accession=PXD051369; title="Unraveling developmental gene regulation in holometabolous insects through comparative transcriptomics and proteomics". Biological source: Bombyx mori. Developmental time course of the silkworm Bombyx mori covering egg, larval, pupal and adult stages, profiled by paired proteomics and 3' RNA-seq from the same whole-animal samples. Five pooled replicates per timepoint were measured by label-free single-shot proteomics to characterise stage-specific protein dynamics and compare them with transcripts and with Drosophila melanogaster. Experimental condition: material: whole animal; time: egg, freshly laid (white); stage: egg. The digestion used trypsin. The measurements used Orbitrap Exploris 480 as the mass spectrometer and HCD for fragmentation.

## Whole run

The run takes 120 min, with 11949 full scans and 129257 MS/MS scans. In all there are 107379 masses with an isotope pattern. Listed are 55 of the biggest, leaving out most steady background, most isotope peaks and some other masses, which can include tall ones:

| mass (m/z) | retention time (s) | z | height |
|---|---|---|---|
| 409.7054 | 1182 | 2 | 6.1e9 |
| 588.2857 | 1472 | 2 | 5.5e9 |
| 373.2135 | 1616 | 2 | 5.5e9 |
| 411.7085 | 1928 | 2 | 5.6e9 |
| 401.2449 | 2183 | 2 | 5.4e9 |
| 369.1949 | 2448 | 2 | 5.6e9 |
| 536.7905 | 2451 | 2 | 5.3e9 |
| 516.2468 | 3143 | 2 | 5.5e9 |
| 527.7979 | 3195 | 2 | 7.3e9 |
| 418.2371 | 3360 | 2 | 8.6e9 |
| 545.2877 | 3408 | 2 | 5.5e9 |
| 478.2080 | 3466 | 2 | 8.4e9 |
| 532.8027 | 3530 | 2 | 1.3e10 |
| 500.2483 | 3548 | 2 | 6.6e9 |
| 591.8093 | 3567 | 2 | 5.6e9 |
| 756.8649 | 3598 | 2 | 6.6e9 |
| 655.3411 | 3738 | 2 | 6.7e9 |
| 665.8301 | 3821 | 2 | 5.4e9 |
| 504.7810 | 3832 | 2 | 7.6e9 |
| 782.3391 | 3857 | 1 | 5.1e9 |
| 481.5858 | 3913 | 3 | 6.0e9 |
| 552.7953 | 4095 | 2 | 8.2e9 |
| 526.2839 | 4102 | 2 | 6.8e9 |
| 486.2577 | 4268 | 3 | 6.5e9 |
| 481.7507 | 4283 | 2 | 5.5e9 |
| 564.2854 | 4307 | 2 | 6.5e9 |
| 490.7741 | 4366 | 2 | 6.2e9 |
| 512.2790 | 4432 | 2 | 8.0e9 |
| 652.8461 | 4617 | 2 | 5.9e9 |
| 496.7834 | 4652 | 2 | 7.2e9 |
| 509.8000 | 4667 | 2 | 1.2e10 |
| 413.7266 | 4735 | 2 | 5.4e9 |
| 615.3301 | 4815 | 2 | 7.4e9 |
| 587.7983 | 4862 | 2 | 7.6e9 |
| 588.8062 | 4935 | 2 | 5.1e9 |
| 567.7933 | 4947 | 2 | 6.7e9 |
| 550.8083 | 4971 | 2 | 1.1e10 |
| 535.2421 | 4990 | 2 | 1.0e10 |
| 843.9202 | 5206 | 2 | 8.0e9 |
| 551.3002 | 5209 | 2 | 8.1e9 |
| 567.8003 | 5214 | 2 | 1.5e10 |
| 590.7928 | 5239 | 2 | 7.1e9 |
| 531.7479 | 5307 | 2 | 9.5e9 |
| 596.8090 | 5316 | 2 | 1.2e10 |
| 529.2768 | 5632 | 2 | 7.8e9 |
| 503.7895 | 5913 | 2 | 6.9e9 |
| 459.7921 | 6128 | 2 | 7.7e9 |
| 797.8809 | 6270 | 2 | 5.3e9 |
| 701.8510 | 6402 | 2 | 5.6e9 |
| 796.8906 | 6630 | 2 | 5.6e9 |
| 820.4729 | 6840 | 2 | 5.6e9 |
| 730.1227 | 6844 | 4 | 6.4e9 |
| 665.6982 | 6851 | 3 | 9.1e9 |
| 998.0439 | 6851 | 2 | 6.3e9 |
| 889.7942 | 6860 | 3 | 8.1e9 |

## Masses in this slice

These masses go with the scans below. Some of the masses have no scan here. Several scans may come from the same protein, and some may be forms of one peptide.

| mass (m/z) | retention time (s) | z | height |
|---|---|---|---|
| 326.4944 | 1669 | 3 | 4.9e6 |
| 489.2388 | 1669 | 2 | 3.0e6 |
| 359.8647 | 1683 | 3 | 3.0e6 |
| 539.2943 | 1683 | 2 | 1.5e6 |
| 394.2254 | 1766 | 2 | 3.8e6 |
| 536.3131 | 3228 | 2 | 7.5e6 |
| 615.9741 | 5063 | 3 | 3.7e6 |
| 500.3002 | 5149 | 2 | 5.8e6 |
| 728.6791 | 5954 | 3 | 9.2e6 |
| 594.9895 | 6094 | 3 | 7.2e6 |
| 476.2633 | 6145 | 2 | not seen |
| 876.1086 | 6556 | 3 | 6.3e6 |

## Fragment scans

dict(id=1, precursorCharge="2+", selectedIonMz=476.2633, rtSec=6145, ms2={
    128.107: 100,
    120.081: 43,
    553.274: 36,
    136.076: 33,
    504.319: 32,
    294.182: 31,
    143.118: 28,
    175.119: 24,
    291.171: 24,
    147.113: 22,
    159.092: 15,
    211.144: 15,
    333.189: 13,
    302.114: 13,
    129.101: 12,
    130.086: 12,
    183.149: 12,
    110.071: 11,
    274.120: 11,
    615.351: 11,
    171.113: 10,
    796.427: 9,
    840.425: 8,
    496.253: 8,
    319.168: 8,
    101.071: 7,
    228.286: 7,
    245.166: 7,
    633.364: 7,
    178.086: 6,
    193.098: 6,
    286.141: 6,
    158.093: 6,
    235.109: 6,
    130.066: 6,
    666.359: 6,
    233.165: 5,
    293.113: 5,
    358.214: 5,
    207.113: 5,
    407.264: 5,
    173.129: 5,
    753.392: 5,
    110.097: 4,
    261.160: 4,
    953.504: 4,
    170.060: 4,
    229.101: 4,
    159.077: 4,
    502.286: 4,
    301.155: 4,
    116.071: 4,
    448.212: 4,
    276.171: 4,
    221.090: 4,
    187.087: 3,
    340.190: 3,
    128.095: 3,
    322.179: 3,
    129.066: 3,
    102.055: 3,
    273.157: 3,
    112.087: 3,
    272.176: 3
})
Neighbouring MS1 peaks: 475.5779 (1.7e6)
Rank 1: (ac)-LYEPLFK - highly likely
From: Probable glutamine--tRNA ligase (A0A8R2R210)
What each peak is: 102.06 is immonium E; 120.08 is immonium F; 128.11 is a1; 129.10 is y1-H2O; 130.09 is y1-NH3; 136.08 is immonium Y; 147.11 is y1; 183.15 is int. PL-CO; 211.14 is int. PL; 233.17 is int. LF-CO; 261.16 is int. LF; 276.17 is y2-H2O; 291.17 is a2; 293.11 is int. YE; 294.18 is y2; 301.16 is b2-H2O; 319.17 is b2; 322.18 is int. EPL-H2O; 340.19 is int. EPL; 358.21 is int. PLF; 407.26 is y3; 448.21 is b3; 504.32 is y4; 615.35 is y5-H2O; 633.36 is y5; 796.43 is y6

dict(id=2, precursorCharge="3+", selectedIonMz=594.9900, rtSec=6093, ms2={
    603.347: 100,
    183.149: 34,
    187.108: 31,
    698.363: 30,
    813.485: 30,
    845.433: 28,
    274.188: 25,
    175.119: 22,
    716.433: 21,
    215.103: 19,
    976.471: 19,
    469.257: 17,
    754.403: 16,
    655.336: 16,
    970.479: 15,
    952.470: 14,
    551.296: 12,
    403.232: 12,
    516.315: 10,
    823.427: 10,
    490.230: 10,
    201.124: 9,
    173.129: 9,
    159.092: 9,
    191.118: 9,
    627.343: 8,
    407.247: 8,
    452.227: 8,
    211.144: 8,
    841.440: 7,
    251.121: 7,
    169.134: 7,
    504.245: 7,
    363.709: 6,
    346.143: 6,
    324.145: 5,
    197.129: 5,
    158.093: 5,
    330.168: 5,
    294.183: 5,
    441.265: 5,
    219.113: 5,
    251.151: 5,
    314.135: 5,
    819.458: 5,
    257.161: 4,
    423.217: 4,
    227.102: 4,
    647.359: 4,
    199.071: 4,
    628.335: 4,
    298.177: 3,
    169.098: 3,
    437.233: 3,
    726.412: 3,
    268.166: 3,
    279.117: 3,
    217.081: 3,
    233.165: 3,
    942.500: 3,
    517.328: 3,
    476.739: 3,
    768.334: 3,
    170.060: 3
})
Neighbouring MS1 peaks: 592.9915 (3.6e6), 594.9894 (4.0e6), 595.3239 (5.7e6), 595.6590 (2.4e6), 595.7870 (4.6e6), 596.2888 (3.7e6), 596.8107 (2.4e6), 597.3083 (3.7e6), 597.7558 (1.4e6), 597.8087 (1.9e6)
Rank 1: AFIHWVSEPISIEVR - almost certain
From: Probable glutamine--tRNA ligase (A0A8R2R210)
What each peak is: 158.09 is y1-NH3; 159.09 is immonium W; 169.10 is int. VS-H2O; 173.13 is int. IS-CO; 175.12 is y1; 183.15 is int. PI-CO; 187.11 is int. VS; 191.12 is a2; 199.07 is int. SE-H2O; 201.12 is int. IS; 211.14 is int. PI; 217.08 is int. SE; 219.11 is b2; 227.10 is int. EP; 251.15 is int. IH; 257.16 is y2-NH3; 274.19 is y2; 298.18 is int. PIS; 314.14 is int. SEP; 324.15 is int. HW; 330.17 is int. SIE; 403.23 is y3; 407.25 is y7^2+; 423.22 is int. HWV; 437.23 is int. IHW; 441.27 is a4; 469.26 is b4; 476.74 is b8-H2O^2+; 516.32 is y4; 603.35 is y5; 627.34 is a5; 655.34 is b5; 716.43 is y6; 726.41 is a6; 754.40 is b6; 813.49 is y7; 823.43 is b7-H2O; 841.44 is b7; 952.47 is b8-H2O; 970.48 is b8

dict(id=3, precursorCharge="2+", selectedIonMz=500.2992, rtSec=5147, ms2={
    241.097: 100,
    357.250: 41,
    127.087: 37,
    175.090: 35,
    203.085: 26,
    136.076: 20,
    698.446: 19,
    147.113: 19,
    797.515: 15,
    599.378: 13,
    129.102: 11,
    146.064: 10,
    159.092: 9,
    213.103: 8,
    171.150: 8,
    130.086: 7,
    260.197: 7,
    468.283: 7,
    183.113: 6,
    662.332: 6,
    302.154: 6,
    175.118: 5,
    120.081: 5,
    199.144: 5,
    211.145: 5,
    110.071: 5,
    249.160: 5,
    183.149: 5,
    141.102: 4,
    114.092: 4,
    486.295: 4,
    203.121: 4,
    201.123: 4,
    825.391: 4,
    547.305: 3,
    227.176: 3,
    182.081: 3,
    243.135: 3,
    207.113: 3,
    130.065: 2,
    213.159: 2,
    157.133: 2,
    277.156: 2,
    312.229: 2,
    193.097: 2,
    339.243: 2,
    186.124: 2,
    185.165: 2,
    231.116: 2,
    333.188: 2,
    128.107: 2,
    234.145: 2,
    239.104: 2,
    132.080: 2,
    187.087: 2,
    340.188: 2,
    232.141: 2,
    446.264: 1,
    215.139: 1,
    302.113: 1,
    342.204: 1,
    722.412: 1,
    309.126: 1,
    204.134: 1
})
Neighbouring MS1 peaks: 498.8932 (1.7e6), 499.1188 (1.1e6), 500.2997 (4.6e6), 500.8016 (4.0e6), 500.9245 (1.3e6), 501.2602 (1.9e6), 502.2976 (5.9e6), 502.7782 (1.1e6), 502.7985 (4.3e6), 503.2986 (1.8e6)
Rank 1: AMVVLEPLK - almost certain
From: Probable glutamine--tRNA ligase (A0A8R2R210)
What each peak is: 129.10 is y1-H2O; 130.09 is y1-NH3; 147.11 is y1; 175.09 is a2; 203.09 is b2; 260.20 is y2; 302.15 is b3; 312.23 is int. VVL; 340.19 is int. LEP; 342.20 is int. VLE; 357.25 is y3; 468.28 is y4-H2O; 486.30 is y4; 599.38 is y5; 698.45 is y6; 797.52 is y7

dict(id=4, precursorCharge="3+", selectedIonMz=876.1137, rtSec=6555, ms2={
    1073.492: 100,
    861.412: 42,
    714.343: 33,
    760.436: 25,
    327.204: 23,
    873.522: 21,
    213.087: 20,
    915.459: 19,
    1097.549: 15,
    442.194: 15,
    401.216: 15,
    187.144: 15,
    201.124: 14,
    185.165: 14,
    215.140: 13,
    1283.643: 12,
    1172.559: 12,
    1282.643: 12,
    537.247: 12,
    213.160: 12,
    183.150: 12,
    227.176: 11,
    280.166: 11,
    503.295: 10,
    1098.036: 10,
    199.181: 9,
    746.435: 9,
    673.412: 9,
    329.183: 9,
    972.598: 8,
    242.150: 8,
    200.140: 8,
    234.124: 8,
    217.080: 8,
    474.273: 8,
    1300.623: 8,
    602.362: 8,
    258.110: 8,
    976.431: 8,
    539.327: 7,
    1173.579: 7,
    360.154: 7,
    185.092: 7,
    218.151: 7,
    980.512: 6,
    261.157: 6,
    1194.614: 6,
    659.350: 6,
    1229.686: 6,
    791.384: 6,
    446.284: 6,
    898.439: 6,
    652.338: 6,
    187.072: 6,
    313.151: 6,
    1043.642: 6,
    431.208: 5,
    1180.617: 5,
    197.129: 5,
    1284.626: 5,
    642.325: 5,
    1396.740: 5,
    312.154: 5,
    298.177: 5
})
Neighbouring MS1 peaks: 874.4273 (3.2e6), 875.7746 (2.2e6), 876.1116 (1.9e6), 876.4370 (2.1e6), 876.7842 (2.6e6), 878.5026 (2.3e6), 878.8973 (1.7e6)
Rank 1: IVNFPSEQPISIQVPDFPSEPER isolated at M+1 - almost certain
From: Probable glutamine--tRNA ligase (A0A8R2R210)
What each peak is: 185.09 is int. PS; 185.17 is a2; 197.13 is int. VP; 201.12 is int. IS; 213.09 is int. PD; 213.16 is b2; 217.08 is int. SE; 242.15 is int. IQ; 258.11 is int. EQ; 280.17 is int. PIS-H2O; 298.18 is int. PIS; 312.15 is int. VPD; 327.20 is b3; 329.18 is int. SIQ; 360.15 is int. PDF; 401.22 is y3; 431.21 is y7^2+; 442.19 is int. PSEQ; 474.27 is b4; 537.25 is y9^2+; 714.34 is y6; 861.41 is y7; 898.44 is b8-NH3; 915.46 is b8; 976.43 is y8; 1073.49 is y9; 1172.56 is y10; 1194.61 is b11-H2O; 1300.62 is y11

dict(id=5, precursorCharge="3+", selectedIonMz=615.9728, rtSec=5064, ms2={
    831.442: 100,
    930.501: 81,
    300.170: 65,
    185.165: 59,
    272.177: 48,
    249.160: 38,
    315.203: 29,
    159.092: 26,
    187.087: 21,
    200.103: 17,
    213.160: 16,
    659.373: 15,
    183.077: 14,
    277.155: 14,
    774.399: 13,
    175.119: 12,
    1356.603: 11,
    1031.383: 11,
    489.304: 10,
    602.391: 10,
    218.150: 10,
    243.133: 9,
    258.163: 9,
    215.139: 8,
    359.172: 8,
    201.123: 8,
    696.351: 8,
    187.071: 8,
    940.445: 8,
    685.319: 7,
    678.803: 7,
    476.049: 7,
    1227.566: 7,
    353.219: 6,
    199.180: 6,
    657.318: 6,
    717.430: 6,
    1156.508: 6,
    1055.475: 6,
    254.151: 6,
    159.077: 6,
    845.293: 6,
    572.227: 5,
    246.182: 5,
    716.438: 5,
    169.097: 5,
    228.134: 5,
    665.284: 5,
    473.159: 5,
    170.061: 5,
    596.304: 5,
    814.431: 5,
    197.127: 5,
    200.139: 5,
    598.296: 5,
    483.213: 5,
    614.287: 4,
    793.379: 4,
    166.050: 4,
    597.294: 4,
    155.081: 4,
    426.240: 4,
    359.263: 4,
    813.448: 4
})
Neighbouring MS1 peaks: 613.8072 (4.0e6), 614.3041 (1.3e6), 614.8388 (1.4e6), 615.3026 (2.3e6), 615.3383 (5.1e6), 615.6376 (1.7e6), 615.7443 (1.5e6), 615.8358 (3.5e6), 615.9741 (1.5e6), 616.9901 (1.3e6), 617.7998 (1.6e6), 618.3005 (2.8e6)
Rank 1: VIYIEATDFKEEMEK isolated at M+1 - highly likely
From: Probable glutamine--tRNA ligase (A0A8R2R210)
What each peak is: 185.17 is a2; 213.16 is b2; 489.30 is b4; 614.29 is y10^2+; 665.28 is y5; 678.80 is y11^2+; 793.38 is y6; 940.45 is y7; 1055.48 is y8; 1156.51 is y9; 1227.57 is y10; 1356.60 is y11

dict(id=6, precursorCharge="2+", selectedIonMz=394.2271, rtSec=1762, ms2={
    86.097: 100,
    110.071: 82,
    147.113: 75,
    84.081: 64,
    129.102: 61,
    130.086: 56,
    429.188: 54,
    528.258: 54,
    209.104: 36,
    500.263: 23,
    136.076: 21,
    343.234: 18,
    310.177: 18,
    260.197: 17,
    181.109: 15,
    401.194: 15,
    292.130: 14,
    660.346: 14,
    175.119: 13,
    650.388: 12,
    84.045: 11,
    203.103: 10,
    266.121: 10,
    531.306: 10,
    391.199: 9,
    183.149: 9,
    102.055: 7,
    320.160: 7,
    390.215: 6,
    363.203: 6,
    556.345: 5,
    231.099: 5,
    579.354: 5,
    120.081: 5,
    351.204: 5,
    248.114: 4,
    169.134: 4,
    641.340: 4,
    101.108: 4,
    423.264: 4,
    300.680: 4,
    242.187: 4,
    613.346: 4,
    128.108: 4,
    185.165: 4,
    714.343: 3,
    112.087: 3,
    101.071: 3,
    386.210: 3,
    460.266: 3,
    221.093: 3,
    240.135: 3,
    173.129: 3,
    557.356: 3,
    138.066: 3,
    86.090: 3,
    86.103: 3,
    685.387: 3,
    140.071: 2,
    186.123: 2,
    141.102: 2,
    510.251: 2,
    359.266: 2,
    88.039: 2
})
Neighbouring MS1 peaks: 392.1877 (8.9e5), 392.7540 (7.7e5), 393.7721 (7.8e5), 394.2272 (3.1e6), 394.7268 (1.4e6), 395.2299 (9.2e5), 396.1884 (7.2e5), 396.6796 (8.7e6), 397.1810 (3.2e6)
Rank 1: HAGYVIK - almost certain
From: Probable glutamine--tRNA ligase (A0A8R2R210)
What each peak is: 84.08 is immonium K-NH3; 86.10 is immonium L/I; 101.11 is immonium K; 110.07 is immonium H; 129.10 is y1-H2O; 130.09 is y1-NH3; 136.08 is immonium Y; 147.11 is y1; 181.11 is a2; 209.10 is b2; 221.09 is int. GY; 242.19 is y2-H2O; 248.11 is b3-H2O; 260.20 is y2; 292.13 is int. AGY; 320.16 is int. GYV; 359.27 is y3; 391.20 is int. AGYV; 401.19 is a4; 429.19 is b4; 500.26 is a5; 510.25 is b5-H2O; 528.26 is b5; 579.35 is y5; 613.35 is a6; 641.34 is b6; 650.39 is y6

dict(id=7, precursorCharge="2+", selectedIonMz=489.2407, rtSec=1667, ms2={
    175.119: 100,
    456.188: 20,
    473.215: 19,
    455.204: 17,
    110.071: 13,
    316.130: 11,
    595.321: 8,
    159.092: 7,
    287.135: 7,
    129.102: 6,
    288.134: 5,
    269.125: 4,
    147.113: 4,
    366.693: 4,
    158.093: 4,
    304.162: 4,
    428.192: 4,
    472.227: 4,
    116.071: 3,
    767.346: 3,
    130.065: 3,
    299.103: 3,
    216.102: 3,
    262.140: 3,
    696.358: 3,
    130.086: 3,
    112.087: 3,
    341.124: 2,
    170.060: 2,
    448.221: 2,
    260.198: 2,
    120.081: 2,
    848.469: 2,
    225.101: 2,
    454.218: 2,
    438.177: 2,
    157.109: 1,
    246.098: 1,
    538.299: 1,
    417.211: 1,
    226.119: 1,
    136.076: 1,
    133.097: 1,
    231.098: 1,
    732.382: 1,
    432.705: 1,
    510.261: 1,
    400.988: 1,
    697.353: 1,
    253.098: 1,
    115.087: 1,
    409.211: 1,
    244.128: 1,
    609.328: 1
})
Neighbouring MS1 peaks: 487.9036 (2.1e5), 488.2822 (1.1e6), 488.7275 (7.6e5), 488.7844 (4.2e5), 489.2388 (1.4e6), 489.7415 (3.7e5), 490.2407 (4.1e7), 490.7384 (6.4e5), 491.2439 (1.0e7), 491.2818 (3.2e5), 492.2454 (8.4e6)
Rank 1: GSHSVTFDK - highly likely
From: Probable glutamine--tRNA ligase (A0A8R2R210)
What each peak is: 110.07 is immonium H; 120.08 is immonium F; 129.10 is y1-H2O; 130.09 is y1-NH3; 147.11 is y1; 244.13 is y2-H2O; 262.14 is y2; 409.21 is y3; 417.21 is y7^2+; 510.26 is y4; 609.33 is y5; 696.36 is y6

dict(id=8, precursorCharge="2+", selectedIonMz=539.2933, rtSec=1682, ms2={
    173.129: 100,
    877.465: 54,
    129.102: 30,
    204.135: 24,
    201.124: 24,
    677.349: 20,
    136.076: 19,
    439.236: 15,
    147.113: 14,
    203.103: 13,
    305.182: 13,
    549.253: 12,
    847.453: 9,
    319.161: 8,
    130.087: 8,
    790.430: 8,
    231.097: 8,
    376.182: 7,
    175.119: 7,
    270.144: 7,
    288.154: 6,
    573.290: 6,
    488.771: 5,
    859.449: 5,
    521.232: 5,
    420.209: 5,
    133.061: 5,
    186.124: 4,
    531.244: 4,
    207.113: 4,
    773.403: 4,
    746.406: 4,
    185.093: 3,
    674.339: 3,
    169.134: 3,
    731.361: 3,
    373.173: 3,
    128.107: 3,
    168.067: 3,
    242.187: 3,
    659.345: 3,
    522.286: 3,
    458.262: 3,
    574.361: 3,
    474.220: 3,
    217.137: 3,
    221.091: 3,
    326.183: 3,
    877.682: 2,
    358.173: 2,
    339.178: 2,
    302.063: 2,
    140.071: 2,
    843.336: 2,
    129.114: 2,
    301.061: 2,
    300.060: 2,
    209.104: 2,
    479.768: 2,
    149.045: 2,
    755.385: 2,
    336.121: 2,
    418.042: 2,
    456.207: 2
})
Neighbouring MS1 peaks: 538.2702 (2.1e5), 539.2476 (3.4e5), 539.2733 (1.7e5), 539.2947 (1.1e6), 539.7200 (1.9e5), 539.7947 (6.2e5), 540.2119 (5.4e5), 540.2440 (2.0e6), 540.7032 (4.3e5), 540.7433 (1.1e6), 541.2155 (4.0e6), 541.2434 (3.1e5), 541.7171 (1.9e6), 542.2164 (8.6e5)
Rank 1: TVSLKEDTGK - almost certain
From: Probable glutamine--tRNA ligase (A0A8R2R210)
What each peak is: 129.10 is y1-H2O; 130.09 is y1-NH3; 147.11 is y1; 173.13 is a2; 186.12 is y2-H2O; 201.12 is b2; 204.14 is y2; 242.19 is int. LK; 270.14 is b3-H2O; 288.15 is b3; 305.18 is y3; 339.18 is y6^2+; 373.17 is int. KED; 420.21 is y4; 439.24 is y8^2+; 458.26 is int. SLKE; 474.22 is int. KEDT; 479.77 is y9-H2O^2+; 488.77 is y9^2+; 531.24 is y5-H2O; 549.25 is y5; 677.35 is y6; 773.40 is b7; 790.43 is y7; 859.45 is y8-H2O; 877.47 is y8

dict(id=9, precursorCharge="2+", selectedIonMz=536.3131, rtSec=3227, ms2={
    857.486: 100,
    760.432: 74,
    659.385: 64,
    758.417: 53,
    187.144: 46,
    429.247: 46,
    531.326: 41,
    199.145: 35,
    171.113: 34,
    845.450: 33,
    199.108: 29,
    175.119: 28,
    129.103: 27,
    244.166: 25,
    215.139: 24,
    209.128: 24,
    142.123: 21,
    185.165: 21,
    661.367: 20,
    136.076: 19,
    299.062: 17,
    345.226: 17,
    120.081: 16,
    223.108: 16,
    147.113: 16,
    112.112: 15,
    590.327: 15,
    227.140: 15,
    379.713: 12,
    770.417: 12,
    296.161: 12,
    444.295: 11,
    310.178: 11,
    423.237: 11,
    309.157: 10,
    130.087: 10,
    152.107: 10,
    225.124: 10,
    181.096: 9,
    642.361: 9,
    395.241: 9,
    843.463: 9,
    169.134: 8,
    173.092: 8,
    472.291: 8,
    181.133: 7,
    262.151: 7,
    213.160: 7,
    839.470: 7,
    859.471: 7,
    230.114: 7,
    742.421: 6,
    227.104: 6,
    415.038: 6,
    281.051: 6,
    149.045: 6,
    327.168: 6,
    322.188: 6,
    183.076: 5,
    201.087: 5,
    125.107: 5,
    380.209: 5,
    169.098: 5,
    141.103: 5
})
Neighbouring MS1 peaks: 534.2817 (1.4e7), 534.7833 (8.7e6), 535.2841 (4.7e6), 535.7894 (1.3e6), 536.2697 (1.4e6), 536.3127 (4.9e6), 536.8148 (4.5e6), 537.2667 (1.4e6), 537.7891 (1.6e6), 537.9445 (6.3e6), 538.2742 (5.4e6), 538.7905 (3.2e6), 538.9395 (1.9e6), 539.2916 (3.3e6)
Rank 1: LTPTQSVGLR - almost certain
From: Probable glutamine--tRNA ligase (A0A8R2R210)
What each peak is: 171.11 is int. GL; 175.12 is y1; 181.10 is int. TP-H2O; 187.14 is a2; 199.11 is int. TP; 215.14 is b2; 230.11 is int. TQ; 309.16 is int. PTQ-H2O; 327.17 is int. PTQ; 345.23 is y3; 429.25 is y8^2+; 444.30 is y4; 531.33 is y5; 642.36 is y6-NH3; 659.39 is y6; 742.42 is y7-H2O; 760.43 is y7; 839.47 is y8-H2O; 857.49 is y8

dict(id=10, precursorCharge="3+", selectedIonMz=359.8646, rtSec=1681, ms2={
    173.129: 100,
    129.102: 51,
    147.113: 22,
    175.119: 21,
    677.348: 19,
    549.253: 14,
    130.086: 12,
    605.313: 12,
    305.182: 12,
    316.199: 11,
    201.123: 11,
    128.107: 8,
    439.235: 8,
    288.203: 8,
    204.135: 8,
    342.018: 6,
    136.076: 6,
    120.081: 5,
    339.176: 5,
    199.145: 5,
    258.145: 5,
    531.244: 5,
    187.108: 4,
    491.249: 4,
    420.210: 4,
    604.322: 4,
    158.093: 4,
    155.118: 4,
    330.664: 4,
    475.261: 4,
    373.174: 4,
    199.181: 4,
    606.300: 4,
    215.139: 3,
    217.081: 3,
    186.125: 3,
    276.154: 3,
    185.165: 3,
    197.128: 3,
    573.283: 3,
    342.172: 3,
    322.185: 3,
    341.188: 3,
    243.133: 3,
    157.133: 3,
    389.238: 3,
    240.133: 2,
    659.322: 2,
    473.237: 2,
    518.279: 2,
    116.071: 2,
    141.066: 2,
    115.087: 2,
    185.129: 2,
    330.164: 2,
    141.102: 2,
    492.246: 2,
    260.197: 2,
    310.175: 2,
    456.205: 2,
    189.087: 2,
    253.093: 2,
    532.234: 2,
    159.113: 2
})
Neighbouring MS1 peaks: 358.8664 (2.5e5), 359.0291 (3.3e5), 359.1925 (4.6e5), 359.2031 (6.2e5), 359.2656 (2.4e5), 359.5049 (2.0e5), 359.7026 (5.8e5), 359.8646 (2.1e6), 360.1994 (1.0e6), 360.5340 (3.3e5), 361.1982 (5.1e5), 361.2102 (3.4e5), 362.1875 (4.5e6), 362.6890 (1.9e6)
The same neutral mass as scan 8, at another charge and at about the same time. Shared peaks include scan 8's y1, y2, y3, y4, y5, y6, y6^2+ and y8^2+.
Rank 1: TVSLKEDTGK - almost certain
From: Probable glutamine--tRNA ligase (A0A8R2R210)
What each peak is: 129.10 is y1-H2O; 130.09 is y1-NH3; 147.11 is y1; 173.13 is a2; 186.13 is y2-H2O; 187.11 is y2-NH3; 189.09 is int. DT-CO; 201.12 is b2; 204.14 is y2; 217.08 is int. DT; 240.13 is int. KE-H2O; 258.15 is int. KE; 305.18 is y3; 330.66 is y6-NH3^2+; 339.18 is y6^2+; 373.17 is int. KED; 420.21 is y4; 439.24 is y8^2+; 531.24 is y5-H2O; 549.25 is y5; 677.35 is y6

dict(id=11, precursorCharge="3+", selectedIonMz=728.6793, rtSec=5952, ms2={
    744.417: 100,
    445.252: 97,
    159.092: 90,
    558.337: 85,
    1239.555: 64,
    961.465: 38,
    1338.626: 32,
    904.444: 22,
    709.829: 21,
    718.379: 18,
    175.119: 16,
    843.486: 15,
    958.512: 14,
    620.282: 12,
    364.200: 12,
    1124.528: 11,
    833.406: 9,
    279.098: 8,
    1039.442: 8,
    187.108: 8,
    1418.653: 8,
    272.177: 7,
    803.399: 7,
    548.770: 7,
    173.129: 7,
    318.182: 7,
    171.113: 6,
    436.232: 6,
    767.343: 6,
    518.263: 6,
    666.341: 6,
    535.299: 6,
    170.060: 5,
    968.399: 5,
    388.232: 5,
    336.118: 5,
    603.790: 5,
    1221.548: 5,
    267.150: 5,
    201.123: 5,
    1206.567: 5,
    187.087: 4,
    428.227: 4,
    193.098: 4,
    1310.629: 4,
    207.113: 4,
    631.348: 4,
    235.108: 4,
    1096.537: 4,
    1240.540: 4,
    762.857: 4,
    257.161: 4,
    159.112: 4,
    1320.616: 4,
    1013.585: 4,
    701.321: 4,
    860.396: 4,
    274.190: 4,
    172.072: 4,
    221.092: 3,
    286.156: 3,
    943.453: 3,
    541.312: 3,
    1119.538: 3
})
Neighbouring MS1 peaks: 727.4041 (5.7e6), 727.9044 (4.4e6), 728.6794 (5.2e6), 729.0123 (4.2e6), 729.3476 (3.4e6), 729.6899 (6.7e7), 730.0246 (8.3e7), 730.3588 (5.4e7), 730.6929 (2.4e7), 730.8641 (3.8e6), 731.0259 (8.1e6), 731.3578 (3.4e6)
Rank 1: IGFFSVDPDSSQTHMVFNR - almost certain
From: Probable glutamine--tRNA ligase (A0A8R2R210)
What each peak is: 171.11 is b2; 175.12 is y1; 318.18 is b3; 436.23 is y3; 535.30 is y4; 603.79 is y10^2+; 666.34 is y5; 701.32 is y12-NH3^2+; 709.83 is y12^2+; 767.34 is y13^2+; 803.40 is y6; 860.40 is y15^2+; 904.44 is y7; 1119.54 is y9; 1206.57 is y10; 1418.65 is y12

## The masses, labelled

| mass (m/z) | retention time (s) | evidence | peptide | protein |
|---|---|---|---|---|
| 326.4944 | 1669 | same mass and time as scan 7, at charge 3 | GSHSVTFDK | Probable glutamine--tRNA ligase (A0A8R2R210) |
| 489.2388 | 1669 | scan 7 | GSHSVTFDK | Probable glutamine--tRNA ligase (A0A8R2R210) |
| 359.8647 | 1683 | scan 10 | TVSLKEDTGK | Probable glutamine--tRNA ligase (A0A8R2R210) |
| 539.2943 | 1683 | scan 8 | TVSLKEDTGK | Probable glutamine--tRNA ligase (A0A8R2R210) |
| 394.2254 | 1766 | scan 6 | HAGYVIK | Probable glutamine--tRNA ligase (A0A8R2R210) |
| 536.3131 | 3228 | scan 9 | LTPTQSVGLR | Probable glutamine--tRNA ligase (A0A8R2R210) |
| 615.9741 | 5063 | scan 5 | VIYIEATDFKEEMEK isolated at M+1 | Probable glutamine--tRNA ligase (A0A8R2R210) |
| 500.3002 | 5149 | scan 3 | AMVVLEPLK | Probable glutamine--tRNA ligase (A0A8R2R210) |
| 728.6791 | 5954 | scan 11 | IGFFSVDPDSSQTHMVFNR | Probable glutamine--tRNA ligase (A0A8R2R210) |
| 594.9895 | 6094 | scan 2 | AFIHWVSEPISIEVR | Probable glutamine--tRNA ligase (A0A8R2R210) |
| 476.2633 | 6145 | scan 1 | (ac)-LYEPLFK | Probable glutamine--tRNA ligase (A0A8R2R210) |
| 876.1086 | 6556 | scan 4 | IVNFPSEQPISIQVPDFPSEPER isolated at M+1 | Probable glutamine--tRNA ligase (A0A8R2R210) |

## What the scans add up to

- Scans 1, 2, 3, 4, 5, 6, 7, 8, 9, 10 and 11: 10 peptides of Probable glutamine--tRNA ligase (A0A8R2R210). These scans cover residues 575-583, 586-632, 637-653, 683-704 and 752-780 of its 780 residues.